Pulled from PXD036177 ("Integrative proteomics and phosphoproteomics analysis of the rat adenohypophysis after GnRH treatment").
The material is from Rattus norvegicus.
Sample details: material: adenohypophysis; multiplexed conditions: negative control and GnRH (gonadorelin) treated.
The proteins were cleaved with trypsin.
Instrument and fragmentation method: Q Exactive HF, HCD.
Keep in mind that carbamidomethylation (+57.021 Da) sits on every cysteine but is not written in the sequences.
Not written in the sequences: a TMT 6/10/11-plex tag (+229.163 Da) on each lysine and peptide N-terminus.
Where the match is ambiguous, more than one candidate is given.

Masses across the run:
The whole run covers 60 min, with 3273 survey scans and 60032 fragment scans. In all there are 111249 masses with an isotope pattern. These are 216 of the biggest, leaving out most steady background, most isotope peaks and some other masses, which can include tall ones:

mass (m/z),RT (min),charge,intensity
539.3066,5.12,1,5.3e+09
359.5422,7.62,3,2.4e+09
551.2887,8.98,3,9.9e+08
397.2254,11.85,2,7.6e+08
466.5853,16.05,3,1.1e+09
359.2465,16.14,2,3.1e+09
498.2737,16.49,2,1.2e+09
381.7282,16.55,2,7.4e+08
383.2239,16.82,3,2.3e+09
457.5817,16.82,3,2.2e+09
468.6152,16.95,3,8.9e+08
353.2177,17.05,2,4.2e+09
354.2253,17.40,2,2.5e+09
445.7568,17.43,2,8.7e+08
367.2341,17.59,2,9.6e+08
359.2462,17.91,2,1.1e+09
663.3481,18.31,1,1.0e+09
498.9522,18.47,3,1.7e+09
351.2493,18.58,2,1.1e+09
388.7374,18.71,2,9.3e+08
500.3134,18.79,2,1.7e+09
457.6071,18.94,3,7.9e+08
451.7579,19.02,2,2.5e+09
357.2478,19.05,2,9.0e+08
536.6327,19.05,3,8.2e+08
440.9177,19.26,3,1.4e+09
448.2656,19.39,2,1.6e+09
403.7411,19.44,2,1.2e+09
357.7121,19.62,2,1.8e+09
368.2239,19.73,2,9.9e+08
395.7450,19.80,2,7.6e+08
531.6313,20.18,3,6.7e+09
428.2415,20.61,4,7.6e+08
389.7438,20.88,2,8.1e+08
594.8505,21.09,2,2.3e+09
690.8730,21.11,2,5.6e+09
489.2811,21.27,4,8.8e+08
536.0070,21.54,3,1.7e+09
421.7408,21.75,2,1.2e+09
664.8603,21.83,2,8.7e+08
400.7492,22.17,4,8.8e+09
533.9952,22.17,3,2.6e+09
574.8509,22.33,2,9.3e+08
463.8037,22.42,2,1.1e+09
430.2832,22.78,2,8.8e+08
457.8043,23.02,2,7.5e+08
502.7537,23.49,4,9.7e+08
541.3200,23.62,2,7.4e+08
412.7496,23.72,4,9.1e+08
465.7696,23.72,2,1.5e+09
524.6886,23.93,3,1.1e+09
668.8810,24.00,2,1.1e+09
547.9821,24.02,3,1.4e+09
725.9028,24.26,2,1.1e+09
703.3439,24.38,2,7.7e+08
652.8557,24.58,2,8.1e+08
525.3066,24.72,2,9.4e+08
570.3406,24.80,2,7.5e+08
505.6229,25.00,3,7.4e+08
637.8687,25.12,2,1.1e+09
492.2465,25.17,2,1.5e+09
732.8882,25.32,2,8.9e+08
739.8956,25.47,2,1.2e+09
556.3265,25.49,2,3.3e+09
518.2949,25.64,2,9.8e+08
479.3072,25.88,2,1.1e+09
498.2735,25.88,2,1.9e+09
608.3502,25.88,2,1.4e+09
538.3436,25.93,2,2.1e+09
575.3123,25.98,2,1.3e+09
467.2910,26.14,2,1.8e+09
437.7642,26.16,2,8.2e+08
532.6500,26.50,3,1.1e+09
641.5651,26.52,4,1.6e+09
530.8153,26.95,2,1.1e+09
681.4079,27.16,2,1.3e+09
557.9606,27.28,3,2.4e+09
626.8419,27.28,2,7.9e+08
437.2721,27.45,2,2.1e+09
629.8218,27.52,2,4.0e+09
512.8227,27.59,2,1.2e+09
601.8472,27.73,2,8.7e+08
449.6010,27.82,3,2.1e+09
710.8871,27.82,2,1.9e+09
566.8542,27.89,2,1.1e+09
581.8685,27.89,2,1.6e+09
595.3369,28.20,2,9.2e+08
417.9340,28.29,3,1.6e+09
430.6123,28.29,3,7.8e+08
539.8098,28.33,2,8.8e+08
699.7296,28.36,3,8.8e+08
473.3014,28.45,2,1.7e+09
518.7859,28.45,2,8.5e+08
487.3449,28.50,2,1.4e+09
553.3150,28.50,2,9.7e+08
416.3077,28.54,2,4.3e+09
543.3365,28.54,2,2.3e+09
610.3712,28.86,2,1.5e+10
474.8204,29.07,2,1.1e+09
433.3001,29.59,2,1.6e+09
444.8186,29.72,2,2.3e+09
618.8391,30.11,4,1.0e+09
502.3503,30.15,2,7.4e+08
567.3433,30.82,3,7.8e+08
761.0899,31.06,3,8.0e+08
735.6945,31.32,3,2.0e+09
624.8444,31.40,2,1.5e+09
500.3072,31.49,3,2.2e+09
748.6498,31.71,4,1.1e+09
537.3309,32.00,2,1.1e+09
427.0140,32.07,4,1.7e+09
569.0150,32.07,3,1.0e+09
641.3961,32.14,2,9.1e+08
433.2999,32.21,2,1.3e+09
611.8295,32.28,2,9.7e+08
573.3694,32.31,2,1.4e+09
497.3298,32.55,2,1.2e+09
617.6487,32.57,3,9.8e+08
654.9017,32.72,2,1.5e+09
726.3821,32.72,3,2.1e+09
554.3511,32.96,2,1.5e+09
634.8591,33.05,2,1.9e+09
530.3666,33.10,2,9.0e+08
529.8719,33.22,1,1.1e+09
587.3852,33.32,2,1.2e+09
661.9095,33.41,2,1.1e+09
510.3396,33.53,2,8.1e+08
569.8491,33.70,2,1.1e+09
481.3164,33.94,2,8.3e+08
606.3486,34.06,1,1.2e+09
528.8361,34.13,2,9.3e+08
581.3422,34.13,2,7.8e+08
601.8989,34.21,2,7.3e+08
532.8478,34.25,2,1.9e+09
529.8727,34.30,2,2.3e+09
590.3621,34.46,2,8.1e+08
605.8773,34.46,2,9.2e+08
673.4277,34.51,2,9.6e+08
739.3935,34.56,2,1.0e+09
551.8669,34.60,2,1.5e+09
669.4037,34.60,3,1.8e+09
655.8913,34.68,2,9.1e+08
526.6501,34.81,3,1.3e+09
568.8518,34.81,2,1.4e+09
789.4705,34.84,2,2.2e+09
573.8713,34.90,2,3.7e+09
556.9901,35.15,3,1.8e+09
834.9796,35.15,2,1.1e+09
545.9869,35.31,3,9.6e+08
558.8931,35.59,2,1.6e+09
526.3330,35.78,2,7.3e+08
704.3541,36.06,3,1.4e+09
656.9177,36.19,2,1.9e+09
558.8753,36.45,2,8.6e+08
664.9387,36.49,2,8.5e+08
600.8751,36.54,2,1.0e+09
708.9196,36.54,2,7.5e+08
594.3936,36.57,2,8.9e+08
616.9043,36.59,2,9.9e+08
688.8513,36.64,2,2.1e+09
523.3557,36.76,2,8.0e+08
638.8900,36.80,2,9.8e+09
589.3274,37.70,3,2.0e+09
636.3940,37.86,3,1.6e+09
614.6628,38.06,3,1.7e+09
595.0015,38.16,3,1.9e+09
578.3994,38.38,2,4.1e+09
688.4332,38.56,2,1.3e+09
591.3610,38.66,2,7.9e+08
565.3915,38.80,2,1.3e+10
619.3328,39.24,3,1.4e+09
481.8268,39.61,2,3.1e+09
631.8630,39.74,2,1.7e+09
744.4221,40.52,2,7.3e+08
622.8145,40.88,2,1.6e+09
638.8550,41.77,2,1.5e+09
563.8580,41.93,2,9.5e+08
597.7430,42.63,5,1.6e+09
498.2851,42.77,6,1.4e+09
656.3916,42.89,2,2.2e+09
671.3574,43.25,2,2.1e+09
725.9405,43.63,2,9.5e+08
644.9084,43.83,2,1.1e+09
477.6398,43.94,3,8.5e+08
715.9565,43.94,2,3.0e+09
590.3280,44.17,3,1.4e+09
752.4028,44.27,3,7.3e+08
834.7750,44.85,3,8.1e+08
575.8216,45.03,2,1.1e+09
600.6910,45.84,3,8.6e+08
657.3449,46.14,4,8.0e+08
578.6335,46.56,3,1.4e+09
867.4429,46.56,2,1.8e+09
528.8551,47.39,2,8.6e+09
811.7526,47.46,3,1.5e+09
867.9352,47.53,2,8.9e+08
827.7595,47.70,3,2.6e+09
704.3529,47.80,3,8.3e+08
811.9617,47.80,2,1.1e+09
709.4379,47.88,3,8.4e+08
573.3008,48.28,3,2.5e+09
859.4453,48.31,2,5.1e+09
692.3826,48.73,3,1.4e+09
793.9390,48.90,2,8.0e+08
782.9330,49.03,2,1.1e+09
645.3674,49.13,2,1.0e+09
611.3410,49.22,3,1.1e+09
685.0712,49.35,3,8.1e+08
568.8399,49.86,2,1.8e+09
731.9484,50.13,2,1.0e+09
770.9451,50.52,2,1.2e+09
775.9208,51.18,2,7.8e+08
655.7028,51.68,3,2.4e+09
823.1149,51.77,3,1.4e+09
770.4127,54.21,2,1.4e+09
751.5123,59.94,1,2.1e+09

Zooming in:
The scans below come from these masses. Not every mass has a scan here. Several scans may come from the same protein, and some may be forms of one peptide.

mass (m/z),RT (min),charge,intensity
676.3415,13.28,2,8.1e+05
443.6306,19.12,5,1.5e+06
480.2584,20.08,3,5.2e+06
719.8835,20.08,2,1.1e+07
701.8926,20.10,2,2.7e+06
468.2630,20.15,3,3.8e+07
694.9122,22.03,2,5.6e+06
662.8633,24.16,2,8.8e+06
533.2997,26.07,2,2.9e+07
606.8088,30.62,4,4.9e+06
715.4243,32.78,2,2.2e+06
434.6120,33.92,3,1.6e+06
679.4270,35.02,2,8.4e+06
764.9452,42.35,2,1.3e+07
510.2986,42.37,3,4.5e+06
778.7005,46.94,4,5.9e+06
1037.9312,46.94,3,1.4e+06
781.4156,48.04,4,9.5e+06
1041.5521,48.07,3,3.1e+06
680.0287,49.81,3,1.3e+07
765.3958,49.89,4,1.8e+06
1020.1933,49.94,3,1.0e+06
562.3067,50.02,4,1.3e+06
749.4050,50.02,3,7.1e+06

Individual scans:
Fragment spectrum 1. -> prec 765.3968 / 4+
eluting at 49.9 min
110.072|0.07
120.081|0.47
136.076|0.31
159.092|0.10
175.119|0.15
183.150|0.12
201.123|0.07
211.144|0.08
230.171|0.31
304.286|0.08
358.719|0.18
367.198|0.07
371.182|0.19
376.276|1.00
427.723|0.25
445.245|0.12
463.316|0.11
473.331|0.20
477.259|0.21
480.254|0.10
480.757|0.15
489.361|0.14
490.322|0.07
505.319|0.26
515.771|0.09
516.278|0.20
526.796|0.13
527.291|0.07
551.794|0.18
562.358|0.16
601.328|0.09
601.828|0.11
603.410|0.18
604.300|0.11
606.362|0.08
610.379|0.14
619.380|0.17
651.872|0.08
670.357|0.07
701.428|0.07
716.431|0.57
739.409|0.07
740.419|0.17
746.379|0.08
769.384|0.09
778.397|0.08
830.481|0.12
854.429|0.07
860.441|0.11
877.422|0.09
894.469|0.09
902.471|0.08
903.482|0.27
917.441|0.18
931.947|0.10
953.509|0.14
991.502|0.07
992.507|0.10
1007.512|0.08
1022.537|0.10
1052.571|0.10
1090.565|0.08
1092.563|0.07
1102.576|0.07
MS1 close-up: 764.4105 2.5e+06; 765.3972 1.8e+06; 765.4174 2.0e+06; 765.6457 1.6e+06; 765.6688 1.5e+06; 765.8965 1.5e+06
Peptide candidates:
#1 DMQHLVVWTSEYDPLANNPGWK (confidence 99%)
Source protein: Neuroendocrine convertase 1 (Pcsk1, P28840)
Matched peaks: y1 +K at 376.28, y2 +W at 562.36, y3 +G at 619.38, y4 +P at 716.43, y4^2 at 358.72, y5 +N at 830.48, y13^2 at 860.44, b3 +DMQ at 604.30, b4^2 +H at 371.18, b5 +L at 854.43, b5^2 at 427.72, b6 +V at 953.51, b6^2 at 477.26, b7 +V at 1052.57, b7^2 at 526.80, b9^2 +WT at 670.36, b11^2 +SE at 778.40, b13^2 +YD at 917.44, b11-H2O^2 at 769.38, internal-PL-CO at 183.15, internal-PL at 211.14, imm H at 110.07, imm Y at 136.08, imm W at 159.09, intact tag at 230.17

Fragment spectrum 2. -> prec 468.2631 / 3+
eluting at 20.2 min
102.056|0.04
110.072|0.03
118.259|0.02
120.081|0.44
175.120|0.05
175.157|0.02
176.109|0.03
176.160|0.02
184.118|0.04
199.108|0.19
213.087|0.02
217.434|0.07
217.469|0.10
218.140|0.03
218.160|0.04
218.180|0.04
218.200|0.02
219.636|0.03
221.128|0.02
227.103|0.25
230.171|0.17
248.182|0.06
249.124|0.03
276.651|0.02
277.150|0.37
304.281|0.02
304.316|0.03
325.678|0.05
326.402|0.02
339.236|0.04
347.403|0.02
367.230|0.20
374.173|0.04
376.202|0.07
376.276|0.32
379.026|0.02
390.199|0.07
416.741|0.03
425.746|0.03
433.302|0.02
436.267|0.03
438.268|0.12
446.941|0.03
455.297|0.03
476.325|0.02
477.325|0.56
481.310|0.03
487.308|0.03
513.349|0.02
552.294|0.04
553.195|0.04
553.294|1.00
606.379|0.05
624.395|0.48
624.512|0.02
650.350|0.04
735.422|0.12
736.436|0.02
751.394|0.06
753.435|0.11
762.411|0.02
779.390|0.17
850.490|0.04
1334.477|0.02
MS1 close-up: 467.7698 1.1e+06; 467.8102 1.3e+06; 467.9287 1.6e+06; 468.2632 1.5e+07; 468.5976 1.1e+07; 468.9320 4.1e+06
Peptide candidates:
#1 HADPEFTK (confidence 99%)
Source protein: Inter-alpha-trypsin inhibitor heavy chain 2 (Itih2, A0A8I5ZVC4)
Matched peaks: y1 +K at 376.28, y2 +T at 477.33, y3 +F at 624.40, y4 +E at 753.44, y5 +P at 850.49, y5^2 at 425.75, b1 +H at 367.23, b1^2 at 184.12, b2 +A at 438.27, b2^2 at 219.64, b3 +D at 553.29, b3^2 at 277.15, b4 +P at 650.35, b4^2 at 325.68, b5 +E at 779.39, b5^2 at 390.20, y3-H2O at 606.38, y4-H2O at 735.42, y5-H2O^2 at 416.74, a1 at 339.24, a5 at 751.39, internal-PE-CO at 199.11, internal-DP at 213.09, internal-FT-CO at 221.13, internal-PE at 227.10, internal-FT at 249.12, internal-PEF at 374.17, imm E at 102.06, imm H at 110.07, imm F at 120.08, intact tag at 230.17

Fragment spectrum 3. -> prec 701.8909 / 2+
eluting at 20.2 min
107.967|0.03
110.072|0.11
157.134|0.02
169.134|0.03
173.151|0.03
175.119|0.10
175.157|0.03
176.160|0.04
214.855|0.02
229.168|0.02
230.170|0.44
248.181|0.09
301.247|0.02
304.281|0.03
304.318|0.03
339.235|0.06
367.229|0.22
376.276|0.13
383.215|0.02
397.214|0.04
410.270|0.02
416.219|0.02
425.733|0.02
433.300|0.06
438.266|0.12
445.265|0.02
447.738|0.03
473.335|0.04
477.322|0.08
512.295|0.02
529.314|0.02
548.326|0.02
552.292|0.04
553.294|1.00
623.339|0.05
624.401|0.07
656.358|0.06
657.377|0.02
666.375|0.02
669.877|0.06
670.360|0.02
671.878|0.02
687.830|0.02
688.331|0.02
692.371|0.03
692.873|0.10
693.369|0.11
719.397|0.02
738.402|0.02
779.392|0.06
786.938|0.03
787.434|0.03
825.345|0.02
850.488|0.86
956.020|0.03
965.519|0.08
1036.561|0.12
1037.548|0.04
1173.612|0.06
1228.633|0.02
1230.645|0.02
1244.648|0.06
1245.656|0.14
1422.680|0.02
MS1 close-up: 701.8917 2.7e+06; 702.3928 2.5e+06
Same neutral mass as scan 2, at another charge and at about the same time. The peaks in common include that scan's b1, b2, b3, b5, y1, y2, y3 and y5.
Peptide candidates:
#1 HADPEFTK (confidence 99%)
Source protein: Inter-alpha-trypsin inhibitor heavy chain 2 (Itih2, A0A8I5ZVC4)
Matched peaks: y1 +K at 376.28, y2 +T at 477.32, y3 +F at 624.40, y5 +PE at 850.49, y6 +D at 965.52, y7 +A at 1036.56, b1 +H at 367.23, b2 +A at 438.27, b3 +D at 553.29, b5 +PE at 779.39, a1 at 339.24, a2 at 410.27, prec-NH3^2 at 693.37, imm H at 110.07, intact tag at 230.17

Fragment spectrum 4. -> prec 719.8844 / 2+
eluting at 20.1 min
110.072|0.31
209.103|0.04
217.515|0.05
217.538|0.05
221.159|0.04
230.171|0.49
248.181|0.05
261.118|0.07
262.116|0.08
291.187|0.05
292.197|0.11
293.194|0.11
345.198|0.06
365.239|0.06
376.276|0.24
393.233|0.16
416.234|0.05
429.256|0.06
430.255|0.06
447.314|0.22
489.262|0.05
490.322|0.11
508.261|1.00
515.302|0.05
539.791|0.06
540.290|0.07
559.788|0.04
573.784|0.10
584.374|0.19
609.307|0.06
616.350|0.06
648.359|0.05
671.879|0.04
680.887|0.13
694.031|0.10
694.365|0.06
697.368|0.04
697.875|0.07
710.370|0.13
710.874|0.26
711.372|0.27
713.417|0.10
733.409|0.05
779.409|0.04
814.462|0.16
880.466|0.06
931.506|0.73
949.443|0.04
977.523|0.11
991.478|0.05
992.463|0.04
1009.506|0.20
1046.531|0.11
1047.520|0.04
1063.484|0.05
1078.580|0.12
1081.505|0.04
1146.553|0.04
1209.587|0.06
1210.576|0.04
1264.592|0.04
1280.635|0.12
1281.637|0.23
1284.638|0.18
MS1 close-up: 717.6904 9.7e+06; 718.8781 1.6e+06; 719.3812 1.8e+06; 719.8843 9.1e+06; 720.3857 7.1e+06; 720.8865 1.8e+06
Peptide candidates:
#1 YDPTNENK (confidence 99%)
Source protein: Neuroendocrine convertase 1 (Pcsk1, P28840)
Matched peaks: y1 +K at 376.28, y2 +N at 490.32, y4 +NE at 733.41, y6 +PT at 931.51, y7 +D at 1046.53, b1 +Y at 393.23, b2 +D at 508.26, b6 at 949.44, b7 +N at 1063.48, a1 at 365.24, prec-H2O^2 at 710.87, prec-NH3^2 at 711.37, intact tag at 230.17

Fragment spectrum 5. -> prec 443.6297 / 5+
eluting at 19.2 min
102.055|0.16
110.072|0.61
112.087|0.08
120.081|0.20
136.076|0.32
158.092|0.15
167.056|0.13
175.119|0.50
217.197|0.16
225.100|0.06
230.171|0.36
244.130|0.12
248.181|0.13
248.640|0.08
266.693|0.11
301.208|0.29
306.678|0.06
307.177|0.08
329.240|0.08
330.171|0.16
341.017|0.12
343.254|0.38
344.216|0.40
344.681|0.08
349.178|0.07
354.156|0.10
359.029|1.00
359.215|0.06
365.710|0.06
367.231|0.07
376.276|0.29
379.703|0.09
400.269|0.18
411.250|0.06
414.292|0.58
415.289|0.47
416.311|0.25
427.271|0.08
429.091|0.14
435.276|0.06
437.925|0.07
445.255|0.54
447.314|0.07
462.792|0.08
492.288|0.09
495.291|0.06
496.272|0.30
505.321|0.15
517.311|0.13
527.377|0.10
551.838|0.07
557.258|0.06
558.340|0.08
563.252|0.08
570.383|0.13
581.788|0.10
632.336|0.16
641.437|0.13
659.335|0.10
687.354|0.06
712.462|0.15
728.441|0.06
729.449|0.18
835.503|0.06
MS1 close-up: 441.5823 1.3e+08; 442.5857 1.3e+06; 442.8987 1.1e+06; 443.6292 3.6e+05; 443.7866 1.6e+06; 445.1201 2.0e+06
Peptide candidates:
#1 ALLDGESHHAAGGHDTALGR (confidence 65%)
Source protein: SH3 and PX domain-containing protein 2B (Sh3pxd2b, M0RCP2), if the peptide is right
Matched peaks: y1 +R at 175.12, y5 at 517.31, y6 +D at 632.34, y12^2 at 581.79, y17^3 at 563.25, b1 +A at 301.21, b2 +L at 414.29, b3 +L at 527.38, y1-NH3 at 158.09, imm E at 102.06, imm H at 110.07, imm R-NH3 at 112.09, intact tag at 230.17

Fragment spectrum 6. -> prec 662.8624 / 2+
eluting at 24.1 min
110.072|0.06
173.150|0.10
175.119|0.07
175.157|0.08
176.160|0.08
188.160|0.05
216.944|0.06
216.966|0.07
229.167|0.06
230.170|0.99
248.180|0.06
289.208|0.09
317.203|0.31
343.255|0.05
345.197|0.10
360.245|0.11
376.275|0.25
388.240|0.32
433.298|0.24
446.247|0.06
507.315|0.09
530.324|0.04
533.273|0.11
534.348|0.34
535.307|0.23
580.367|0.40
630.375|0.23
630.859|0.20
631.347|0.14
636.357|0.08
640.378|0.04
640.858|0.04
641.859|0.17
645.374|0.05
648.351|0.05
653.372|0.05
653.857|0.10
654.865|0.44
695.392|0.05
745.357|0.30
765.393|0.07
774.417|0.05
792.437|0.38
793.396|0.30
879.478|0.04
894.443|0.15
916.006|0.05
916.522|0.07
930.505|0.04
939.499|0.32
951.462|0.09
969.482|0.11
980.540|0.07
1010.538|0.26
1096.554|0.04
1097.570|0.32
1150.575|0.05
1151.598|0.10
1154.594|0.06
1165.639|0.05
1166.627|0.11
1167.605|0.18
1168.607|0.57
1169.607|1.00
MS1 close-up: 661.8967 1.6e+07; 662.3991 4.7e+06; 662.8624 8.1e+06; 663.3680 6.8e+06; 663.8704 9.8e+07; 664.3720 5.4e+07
Peptide candidates:
#1 DTSPN(+0.98)GFK (confidence 98%)
Source protein: Neuroendocrine convertase 1 (Pcsk1, P28840)
Matched peaks: y1 +K at 376.28, y3 +GF at 580.37, y4 +N(+0.98) at 695.39, y5 +P at 792.44, y6 +S at 879.48, b1 +D at 345.20, b2 +T at 446.25, b3 +S at 533.27, b5 +PN(+0.98) at 745.36, a1 at 317.20, prec-H2O^2 at 653.86, intact tag at 230.17

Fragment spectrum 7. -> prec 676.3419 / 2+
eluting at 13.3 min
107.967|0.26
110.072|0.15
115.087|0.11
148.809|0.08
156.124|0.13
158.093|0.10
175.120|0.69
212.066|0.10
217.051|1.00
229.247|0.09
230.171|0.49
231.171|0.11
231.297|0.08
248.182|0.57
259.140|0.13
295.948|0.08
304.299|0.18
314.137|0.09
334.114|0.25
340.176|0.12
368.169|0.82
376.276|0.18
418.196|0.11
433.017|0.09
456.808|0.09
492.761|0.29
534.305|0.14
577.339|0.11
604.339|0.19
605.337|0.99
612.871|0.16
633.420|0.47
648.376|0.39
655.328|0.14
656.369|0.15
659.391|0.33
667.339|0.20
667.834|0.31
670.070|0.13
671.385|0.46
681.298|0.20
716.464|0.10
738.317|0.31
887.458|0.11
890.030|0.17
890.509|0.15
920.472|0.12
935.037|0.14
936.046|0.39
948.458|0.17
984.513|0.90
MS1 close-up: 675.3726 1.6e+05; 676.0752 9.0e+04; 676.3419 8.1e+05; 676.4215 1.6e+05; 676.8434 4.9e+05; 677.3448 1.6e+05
Peptide candidates: none found

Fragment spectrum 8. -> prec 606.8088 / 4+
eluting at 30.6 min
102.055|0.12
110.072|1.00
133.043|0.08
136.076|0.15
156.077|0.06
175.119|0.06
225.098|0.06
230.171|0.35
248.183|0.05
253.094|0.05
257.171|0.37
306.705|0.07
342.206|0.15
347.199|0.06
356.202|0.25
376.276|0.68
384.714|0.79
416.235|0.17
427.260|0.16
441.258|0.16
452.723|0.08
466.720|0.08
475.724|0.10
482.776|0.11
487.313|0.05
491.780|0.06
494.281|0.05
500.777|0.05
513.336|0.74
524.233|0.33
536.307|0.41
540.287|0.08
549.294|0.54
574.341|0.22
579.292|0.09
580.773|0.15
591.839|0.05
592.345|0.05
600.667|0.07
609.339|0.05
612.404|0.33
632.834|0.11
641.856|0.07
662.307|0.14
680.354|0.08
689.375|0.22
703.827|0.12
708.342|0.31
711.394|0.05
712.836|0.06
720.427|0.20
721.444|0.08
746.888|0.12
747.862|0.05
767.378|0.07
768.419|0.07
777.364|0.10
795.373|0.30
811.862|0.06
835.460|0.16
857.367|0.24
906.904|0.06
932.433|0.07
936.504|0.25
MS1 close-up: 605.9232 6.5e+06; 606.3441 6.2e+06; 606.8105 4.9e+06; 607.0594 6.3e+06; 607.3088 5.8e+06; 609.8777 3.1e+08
Peptide candidates:
#1 ADYESHN(+0.98)LYTCEVVHK (confidence 90%)
Source protein: Ig-like domain-containing protein (B2RZB2)
Matched peaks: y1 +K at 376.28, y2 +H at 513.34, y2^2 at 257.17, y3 +V at 612.40, y3^2 at 306.71, y6^2 +CEV at 500.78, y8^2 +YT at 632.83, y9^2 +L at 689.38, y10^2 +N(+0.98) at 746.89, b2 +AD at 416.24, b4 +YE at 708.34, b5 +S at 795.37, b6 +H at 932.43, b6^2 at 466.72, b7^2 +N(+0.98) at 524.23, b8^2 +L at 580.77, b9^2 +Y at 662.31, b10^2 +T at 712.84, b12^2 +CE at 857.37, b13^2 +V at 906.90, b5-H2O at 777.36, b10-H2O^2 at 703.83, a5 at 767.38, internal-SH at 225.10, internal-HN(+0.98) at 253.09, imm E at 102.06, imm H at 110.07, imm C(cam) at 133.04, imm Y at 136.08, intact tag at 230.17

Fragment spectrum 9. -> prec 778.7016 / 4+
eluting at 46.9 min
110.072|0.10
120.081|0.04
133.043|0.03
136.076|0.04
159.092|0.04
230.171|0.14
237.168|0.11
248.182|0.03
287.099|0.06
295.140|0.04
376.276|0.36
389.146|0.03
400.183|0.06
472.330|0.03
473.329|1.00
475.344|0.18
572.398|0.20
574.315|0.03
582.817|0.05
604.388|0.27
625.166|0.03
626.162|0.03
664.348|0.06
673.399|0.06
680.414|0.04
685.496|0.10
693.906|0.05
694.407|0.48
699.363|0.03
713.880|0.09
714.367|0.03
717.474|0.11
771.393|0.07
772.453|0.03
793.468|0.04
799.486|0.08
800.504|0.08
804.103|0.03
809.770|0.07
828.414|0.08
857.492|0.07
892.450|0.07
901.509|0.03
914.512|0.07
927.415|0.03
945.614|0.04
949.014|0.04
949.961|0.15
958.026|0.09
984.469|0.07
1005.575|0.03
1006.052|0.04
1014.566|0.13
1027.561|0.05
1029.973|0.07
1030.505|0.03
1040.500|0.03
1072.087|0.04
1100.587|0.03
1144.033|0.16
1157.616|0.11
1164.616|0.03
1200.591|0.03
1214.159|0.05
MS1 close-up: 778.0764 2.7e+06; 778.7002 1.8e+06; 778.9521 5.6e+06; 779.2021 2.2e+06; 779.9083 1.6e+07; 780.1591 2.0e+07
Peptide candidates:
#1 MVNVVEEKPTQNSLN(+0.98)GNLLVPK (confidence 95%)
Source protein: Neuroendocrine convertase 1 (Pcsk1, P28840)
Matched peaks: y1 +K at 376.28, y2 +P at 473.33, y2^2 at 237.17, y3 +V at 572.40, b3 +MVN at 574.32, b4 +V at 673.40, b5 +V at 772.45, b6 +E at 901.51, b8^2 +EK at 694.41, b10^2 +PT at 793.47, b11^2 +Q at 857.49, b12^2 +N at 914.51, b13^2 +S at 958.03, b14^2 +L at 1014.57, b15^2 +N(+0.98) at 1072.09, b16^2 +G at 1100.59, b17^2 +N at 1157.62, b18^2 +L at 1214.16, b13-H2O^2 at 949.01, b14-H2O^2 at 1005.58, b14-NH3^2 at 1006.05, internal-N(+0.98)GN at 287.10, internal-LN(+0.98)GN at 400.18, intact tag at 230.17

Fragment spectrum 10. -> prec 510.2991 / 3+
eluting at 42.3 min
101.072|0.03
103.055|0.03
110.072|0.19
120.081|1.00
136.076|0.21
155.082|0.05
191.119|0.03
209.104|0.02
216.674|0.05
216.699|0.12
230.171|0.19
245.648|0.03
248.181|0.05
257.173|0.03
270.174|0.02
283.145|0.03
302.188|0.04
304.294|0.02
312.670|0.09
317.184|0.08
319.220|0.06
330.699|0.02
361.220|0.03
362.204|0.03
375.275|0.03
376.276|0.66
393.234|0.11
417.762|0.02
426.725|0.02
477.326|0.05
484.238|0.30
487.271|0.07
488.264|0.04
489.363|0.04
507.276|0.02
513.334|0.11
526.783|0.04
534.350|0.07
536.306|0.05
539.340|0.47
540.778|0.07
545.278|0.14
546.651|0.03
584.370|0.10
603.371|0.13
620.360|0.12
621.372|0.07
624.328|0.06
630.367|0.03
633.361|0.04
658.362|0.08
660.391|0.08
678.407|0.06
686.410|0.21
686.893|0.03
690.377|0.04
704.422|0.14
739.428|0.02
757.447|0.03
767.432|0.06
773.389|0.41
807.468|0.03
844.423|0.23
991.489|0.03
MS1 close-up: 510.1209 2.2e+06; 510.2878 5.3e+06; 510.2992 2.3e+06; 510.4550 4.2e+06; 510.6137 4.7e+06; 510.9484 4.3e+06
Peptide candidates:
#1 YPLTFGSGTK (confidence 99%)
Source protein: a variant or close relative of Ig-like domain-containing protein (B2RZB2)
Matched peaks: y1 +K at 376.28, y2 +T at 477.33, y3 +G at 534.35, y4 +S at 621.37, y5 +G at 678.41, b1 +Y at 393.23, b3 +PL at 603.37, b4 +T at 704.42, y4-H2O^2 at 302.19, y5-H2O at 660.39, y5-H2O^2 at 330.70, y6-H2O at 807.47, b4-H2O at 686.41, imm F at 120.08, imm Y at 136.08, intact tag at 230.17

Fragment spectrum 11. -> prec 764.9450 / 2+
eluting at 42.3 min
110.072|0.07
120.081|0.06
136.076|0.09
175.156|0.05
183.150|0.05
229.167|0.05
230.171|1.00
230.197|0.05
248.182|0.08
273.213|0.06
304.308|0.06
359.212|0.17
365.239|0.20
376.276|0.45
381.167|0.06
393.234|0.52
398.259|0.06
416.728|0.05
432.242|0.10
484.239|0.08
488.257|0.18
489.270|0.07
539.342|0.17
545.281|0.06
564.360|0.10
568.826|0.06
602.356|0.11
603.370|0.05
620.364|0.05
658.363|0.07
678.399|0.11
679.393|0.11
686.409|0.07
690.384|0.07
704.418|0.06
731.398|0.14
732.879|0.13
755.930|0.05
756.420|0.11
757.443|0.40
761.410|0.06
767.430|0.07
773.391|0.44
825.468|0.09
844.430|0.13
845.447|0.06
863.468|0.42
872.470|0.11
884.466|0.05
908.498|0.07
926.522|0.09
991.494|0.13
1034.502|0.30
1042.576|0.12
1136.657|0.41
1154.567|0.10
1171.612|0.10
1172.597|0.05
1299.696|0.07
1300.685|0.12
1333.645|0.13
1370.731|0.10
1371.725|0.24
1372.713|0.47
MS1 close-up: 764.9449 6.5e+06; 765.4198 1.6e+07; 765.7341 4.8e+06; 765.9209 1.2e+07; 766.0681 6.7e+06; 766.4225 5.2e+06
Same neutral mass as scan 10, at another charge and at about the same time. Recurring here: scan 10's b1, b3, b4, y1 and y5.
Peptide candidates:
#1 YPLTFGSGTK (confidence 99%)
Source protein: a variant or close relative of Ig-like domain-containing protein (B2RZB2)
Matched peaks: y1 +K at 376.28, y5 at 678.40, y6 +F at 825.47, y7 +T at 926.52, y9 +PL at 1136.66, y9^2 at 568.83, b1 +Y at 393.23, b3 +PL at 603.37, b4 +T at 704.42, b4-H2O at 686.41, a1 at 365.24, imm F at 120.08, imm Y at 136.08, intact tag at 230.17
Apparently also in the isolation window: AMGIETSDIADVPSDTSK [z=3] - b3 at 489.27, y3 at 564.36, b4 at 602.36, b5 at 731.40, y6 at 863.47, b8 at 1034.50, b11 at 1333.65

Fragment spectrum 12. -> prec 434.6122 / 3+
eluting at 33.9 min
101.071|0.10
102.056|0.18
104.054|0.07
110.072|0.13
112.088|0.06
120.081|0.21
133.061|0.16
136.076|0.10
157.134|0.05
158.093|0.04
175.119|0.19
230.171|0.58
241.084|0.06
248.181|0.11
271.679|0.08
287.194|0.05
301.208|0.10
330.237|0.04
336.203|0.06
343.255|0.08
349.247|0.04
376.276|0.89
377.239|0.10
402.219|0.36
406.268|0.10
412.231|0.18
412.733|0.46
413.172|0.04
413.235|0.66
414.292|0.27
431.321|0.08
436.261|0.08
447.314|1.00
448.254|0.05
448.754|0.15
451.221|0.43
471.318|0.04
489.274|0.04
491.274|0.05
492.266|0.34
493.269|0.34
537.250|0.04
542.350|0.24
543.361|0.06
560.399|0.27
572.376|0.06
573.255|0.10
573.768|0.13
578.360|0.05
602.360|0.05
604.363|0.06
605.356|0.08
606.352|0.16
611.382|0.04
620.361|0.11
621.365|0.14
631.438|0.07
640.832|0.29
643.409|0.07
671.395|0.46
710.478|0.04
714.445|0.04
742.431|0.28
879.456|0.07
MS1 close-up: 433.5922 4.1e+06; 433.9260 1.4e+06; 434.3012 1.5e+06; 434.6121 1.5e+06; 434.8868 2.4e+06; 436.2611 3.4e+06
Peptide candidates:
#1 AIQEALAK (confidence 99%)
Source protein: Eukaryotic translation initiation factor 5B (Eif5b, B2GUV7)
Matched peaks: y1 +K at 376.28, y2 +A at 447.31, y3 +L at 560.40, y4 +A at 631.44, b1 +A at 301.21, b2 +I at 414.29, b3 +Q at 542.35, b4 +E at 671.40, b5 +A at 742.43, y6-NH3^2 at 436.26, imm Q at 101.07, imm E at 102.06, intact tag at 230.17

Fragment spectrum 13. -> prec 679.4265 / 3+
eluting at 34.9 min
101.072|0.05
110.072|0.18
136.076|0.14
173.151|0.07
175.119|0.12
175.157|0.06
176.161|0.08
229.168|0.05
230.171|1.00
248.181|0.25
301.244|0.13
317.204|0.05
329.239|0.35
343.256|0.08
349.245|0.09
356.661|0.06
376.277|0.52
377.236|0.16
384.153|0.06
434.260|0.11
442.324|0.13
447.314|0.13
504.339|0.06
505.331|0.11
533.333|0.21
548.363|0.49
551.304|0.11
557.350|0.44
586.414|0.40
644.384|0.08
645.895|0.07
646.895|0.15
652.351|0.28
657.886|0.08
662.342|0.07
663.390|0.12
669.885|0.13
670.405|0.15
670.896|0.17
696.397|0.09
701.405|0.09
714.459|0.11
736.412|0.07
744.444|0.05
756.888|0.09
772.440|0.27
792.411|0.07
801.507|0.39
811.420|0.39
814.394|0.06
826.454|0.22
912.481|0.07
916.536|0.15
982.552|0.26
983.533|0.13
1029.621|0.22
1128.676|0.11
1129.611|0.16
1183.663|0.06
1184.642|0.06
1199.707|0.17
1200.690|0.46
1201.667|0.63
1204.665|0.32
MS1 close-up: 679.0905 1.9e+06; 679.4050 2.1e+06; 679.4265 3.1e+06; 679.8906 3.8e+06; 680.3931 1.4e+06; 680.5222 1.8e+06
Peptide candidates: not identified

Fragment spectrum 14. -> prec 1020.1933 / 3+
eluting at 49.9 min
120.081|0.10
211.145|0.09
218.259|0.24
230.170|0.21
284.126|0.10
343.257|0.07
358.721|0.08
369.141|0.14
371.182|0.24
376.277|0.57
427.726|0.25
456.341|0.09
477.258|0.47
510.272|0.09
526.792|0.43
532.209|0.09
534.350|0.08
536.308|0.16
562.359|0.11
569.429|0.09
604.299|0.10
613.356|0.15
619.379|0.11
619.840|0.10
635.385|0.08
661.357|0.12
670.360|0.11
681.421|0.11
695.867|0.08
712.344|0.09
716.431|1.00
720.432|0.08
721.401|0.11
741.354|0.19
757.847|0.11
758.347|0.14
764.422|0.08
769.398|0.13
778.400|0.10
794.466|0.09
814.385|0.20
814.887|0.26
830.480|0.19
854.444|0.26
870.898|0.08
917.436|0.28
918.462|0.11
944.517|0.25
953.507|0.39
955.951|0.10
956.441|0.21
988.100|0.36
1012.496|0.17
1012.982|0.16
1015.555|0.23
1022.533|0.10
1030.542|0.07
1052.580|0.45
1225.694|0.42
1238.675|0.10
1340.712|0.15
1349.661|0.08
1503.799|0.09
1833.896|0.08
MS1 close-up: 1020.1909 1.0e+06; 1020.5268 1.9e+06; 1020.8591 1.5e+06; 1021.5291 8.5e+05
The same neutral mass as scan 1, at another charge and at about the same time. Shared peaks include that scan's b11^2, b13^2, y1, y2, y3, y4, y4^2 and y5.
Peptide candidates:
#1 DMQHLVVWTSEYDPLANNPGWK (confidence 99%)
Source protein: Neuroendocrine convertase 1 (Pcsk1, P28840)
Matched peaks: y1 +K at 376.28, y2 +W at 562.36, y3 +G at 619.38, y4 +P at 716.43, y4^2 at 358.72, y5 +N at 830.48, y6 +N at 944.52, y7 +A at 1015.56, y9 +PL at 1225.69, y9^2 at 613.36, y10 +D at 1340.71, y11 +Y at 1503.80, b3 +DMQ at 604.30, b4 +H at 741.35, b4^2 at 371.18, b5 +L at 854.44, b5^2 at 427.73, b6 +V at 953.51, b6^2 at 477.26, b7 +V at 1052.58, b7^2 at 526.79, b8 +W at 1238.68, b8^2 at 619.84, b9^2 +T at 670.36, b11^2 +SE at 778.40, b13 +YD at 1833.90, b13^2 at 917.44, b9-H2O^2 at 661.36, b11-H2O^2 at 769.40, internal-PL at 211.15, internal-PLANN at 510.27, intact tag at 230.17

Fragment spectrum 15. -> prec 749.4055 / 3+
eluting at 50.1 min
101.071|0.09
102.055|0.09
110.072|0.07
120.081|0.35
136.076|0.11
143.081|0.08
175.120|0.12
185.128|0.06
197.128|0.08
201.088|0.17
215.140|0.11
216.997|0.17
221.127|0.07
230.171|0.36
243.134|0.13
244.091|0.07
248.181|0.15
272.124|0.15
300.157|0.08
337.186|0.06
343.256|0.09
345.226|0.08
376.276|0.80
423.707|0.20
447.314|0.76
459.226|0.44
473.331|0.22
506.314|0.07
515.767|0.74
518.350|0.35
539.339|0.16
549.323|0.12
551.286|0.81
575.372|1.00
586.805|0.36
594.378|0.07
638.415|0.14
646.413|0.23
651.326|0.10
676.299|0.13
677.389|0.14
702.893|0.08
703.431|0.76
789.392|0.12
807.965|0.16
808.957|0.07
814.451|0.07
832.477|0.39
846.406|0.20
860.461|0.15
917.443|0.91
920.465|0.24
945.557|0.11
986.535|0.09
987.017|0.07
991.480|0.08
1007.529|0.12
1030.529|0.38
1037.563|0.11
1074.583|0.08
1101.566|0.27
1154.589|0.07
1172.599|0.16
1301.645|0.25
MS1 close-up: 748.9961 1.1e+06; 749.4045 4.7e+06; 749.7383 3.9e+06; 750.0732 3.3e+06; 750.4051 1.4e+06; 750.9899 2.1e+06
Peptide candidates:
#1 DDTDLGALAAEIEGAGAAK (confidence 99%)
Source protein: Eukaryotic translation initiation factor 5B (Eif5b, B2GUV7)
Matched peaks: y1 +K at 376.28, y2 +A at 447.31, y3 +A at 518.35, y4 +G at 575.37, y5 +A at 646.41, y6 +G at 703.43, y7 +E at 832.48, y8 +I at 945.56, b4 at 676.30, b6 +LG at 846.41, b7 +A at 917.44, b8 +L at 1030.53, b9 +A at 1101.57, b10 +A at 1172.60, b11 +E at 1301.65, b10-H2O at 1154.59, internal-AA at 143.08, internal-AL at 185.13, internal-AE at 201.09, internal-EI-CO at 215.14, internal-EI at 243.13, internal-AAE at 272.12, internal-IEG at 300.16, imm E at 102.06, intact tag at 230.17

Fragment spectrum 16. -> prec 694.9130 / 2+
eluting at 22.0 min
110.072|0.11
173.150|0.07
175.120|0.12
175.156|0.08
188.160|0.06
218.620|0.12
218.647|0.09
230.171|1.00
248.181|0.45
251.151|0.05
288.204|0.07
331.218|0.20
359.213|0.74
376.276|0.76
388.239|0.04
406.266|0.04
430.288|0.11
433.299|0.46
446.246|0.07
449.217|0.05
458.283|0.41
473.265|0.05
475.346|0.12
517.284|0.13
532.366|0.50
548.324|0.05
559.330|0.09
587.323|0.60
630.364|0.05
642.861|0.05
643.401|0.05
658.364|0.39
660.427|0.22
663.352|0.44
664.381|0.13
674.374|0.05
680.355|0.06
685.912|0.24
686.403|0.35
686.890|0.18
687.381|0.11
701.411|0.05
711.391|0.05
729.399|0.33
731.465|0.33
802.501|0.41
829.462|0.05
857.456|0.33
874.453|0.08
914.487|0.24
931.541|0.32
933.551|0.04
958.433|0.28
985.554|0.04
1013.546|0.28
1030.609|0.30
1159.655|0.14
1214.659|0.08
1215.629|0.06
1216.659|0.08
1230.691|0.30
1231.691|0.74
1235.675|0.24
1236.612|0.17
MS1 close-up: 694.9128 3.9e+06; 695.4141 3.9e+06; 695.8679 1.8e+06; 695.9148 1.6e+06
Peptide candidates:
#1 EVEAAQGVK (confidence 99%)
Source protein: Eukaryotic translation initiation factor 5B (Eif5b, B2GUV7)
Matched peaks: y1 +K at 376.28, y2 +V at 475.35, y3 +G at 532.37, y4 +Q at 660.43, y5 +A at 731.47, y6 +A at 802.50, y7 +E at 931.54, y8 +V at 1030.61, b1 +E at 359.21, b2 +V at 458.28, b3 +E at 587.32, b4 +A at 658.36, b5 +A at 729.40, b6 +Q at 857.46, b7 +G at 914.49, b8 +V at 1013.55, y4-NH3 at 643.40, b5-H2O at 711.39, a1 at 331.22, a2 at 430.29, a3 at 559.33, a4 at 630.36, a6 at 829.46, a8 at 985.55, prec-H2O^2 at 685.91, prec-NH3^2 at 686.40, intact tag at 230.17

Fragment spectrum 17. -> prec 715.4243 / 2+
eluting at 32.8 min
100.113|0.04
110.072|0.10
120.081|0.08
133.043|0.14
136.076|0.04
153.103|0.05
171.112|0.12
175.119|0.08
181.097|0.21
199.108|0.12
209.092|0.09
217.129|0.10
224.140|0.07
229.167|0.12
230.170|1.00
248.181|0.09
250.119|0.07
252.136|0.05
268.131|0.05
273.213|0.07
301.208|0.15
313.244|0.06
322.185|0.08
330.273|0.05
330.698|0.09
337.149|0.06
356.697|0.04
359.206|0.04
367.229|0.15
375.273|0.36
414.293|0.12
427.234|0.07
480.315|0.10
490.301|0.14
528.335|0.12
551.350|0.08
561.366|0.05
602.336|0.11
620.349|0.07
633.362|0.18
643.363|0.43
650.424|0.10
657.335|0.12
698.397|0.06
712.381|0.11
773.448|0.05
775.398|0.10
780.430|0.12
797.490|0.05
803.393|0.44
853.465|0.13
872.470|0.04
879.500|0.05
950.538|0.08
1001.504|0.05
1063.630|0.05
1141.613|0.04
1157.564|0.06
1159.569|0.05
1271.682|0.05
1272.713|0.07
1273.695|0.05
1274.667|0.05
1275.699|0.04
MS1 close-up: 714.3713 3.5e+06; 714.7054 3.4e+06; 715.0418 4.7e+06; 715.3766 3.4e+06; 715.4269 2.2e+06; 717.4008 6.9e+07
Peptide candidates:
#1 HIAVFPCK (confidence 99%)
Source protein: Eukaryotic translation initiation factor 5B (Eif5b, B2GUV7)
Matched peaks: y3 +PCK at 633.36, y4 +F at 780.43, y5 +V at 879.50, y6 +A at 950.54, y7 +I at 1063.63, b1 +H at 367.23, b2 +I at 480.32, b3 +A at 551.35, b4 +V at 650.42, b5 +F at 797.49, imm H at 110.07, imm F at 120.08, imm C(cam) at 133.04, intact tag at 230.17

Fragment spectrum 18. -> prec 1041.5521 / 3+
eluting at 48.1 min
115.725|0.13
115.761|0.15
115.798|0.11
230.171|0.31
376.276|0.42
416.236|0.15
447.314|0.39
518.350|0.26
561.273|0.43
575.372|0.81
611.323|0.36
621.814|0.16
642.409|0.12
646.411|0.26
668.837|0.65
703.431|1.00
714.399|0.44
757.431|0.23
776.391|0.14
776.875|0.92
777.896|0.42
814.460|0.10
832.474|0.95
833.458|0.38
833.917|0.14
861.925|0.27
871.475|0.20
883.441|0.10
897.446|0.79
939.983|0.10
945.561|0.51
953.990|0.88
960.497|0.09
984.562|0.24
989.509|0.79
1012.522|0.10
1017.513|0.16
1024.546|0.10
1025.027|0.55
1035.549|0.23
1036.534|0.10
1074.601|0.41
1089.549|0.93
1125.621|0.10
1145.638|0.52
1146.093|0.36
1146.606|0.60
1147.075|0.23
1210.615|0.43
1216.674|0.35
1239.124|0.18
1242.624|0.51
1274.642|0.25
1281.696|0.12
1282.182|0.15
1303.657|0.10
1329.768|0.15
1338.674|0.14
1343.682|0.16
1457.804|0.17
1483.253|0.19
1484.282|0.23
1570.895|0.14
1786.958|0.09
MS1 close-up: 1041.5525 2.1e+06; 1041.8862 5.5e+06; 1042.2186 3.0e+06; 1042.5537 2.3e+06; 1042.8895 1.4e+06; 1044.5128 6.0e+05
Relative to scan 15, the neutral mass is about 876.44 Da heavier. Recurring here: that scan's y1, y2, y3, y4, y5, y6, y7 and y8.
Peptide candidates:
#1 SEDSTKDDTDLGALAAEIEGAGAAK (confidence 99%)
Source protein: Eukaryotic translation initiation factor 5B (Eif5b, B2GUV7)
Matched peaks: y1 +K at 376.28, y2 +A at 447.31, y3 +A at 518.35, y4 +G at 575.37, y5 +A at 646.41, y6 +G at 703.43, y7 +E at 832.47, y8 +I at 945.56, y9 +E at 1074.60, y10 +A at 1145.64, y11 +A at 1216.67, y12 +L at 1329.77, y15 +LGA at 1570.90, y22^2 at 1281.70, b3 +SED at 561.27, b7^2 at 611.32, b8^2 +D at 668.84, b10^2 +TD at 776.88, b12^2 +LG at 861.93, b13^2 +A at 897.45, b14^2 +L at 953.99, b15^2 +A at 989.51, b16^2 +A at 1025.03, b17^2 +E at 1089.55, b18^2 +I at 1146.09, b19^2 +E at 1210.62, b20^2 +G at 1239.12, b21^2 +A at 1274.64, b23^2 +GA at 1338.67, y7-H2O at 814.46, prec-H2O^3 at 1035.55, intact tag at 230.17

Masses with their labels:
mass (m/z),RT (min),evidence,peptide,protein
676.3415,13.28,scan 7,unassigned,-
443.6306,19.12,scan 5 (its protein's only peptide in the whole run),ALLDGESHHAAGGHDTALGR (uncertain),"Sh3pxd2b, if the peptide is right (rests on one peptide)"
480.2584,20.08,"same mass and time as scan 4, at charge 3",YDPTNENK,Pcsk1
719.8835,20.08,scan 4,YDPTNENK,Pcsk1
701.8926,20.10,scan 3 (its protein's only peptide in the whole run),HADPEFTK,Itih2 (rests on one peptide)
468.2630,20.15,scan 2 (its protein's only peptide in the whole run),HADPEFTK,Itih2 (rests on one peptide)
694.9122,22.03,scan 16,EVEAAQGVK,Eif5b
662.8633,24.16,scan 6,DTSPN(+0.98)GFK,Pcsk1
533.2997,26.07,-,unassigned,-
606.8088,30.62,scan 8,ADYESHN(+0.98)LYTCEVVHK,Ig-like domain-containing protein (B2RZB2)
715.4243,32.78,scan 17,HIAVFPCK,Eif5b
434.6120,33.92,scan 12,AIQEALAK,Eif5b
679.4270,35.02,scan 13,unassigned,-
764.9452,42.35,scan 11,YPLTFGSGTK,a variant or close relative of Ig-like domain-containing protein (B2RZB2)
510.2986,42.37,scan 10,YPLTFGSGTK,a variant or close relative of Ig-like domain-containing protein (B2RZB2)
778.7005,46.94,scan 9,MVNVVEEKPTQNSLN(+0.98)GNLLVPK,Pcsk1
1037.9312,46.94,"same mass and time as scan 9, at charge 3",MVNVVEEKPTQNSLN(+0.98)GNLLVPK,Pcsk1
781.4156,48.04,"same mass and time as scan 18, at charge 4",SEDSTKDDTDLGALAAEIEGAGAAK,Eif5b
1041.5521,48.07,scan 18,SEDSTKDDTDLGALAAEIEGAGAAK,Eif5b
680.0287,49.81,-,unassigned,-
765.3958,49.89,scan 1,DMQHLVVWTSEYDPLANNPGWK,Pcsk1
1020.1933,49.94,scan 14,DMQHLVVWTSEYDPLANNPGWK,Pcsk1
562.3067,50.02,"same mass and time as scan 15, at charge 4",DDTDLGALAAEIEGAGAAK,Eif5b
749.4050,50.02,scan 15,DDTDLGALAAEIEGAGAAK,Eif5b

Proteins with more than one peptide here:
- Scans 1, 4, 6, 9 and 14: 4 peptides of Neuroendocrine convertase 1 (Pcsk1, P28840). These scans cover residues 200-207, 406-427, 542-549 and 623-644 of its 752 residues.
- Scans 8, 10 and 11: 2 peptides of Ig-like domain-containing protein (B2RZB2) or of its close relatives.
- Scans 12, 15, 16, 17 and 18: 5 peptides of Eukaryotic translation initiation factor 5B (Eif5b, B2GUV7). These scans cover residues 9-33, 342-349, 920-928 and 1082-1089 of its 1216 residues.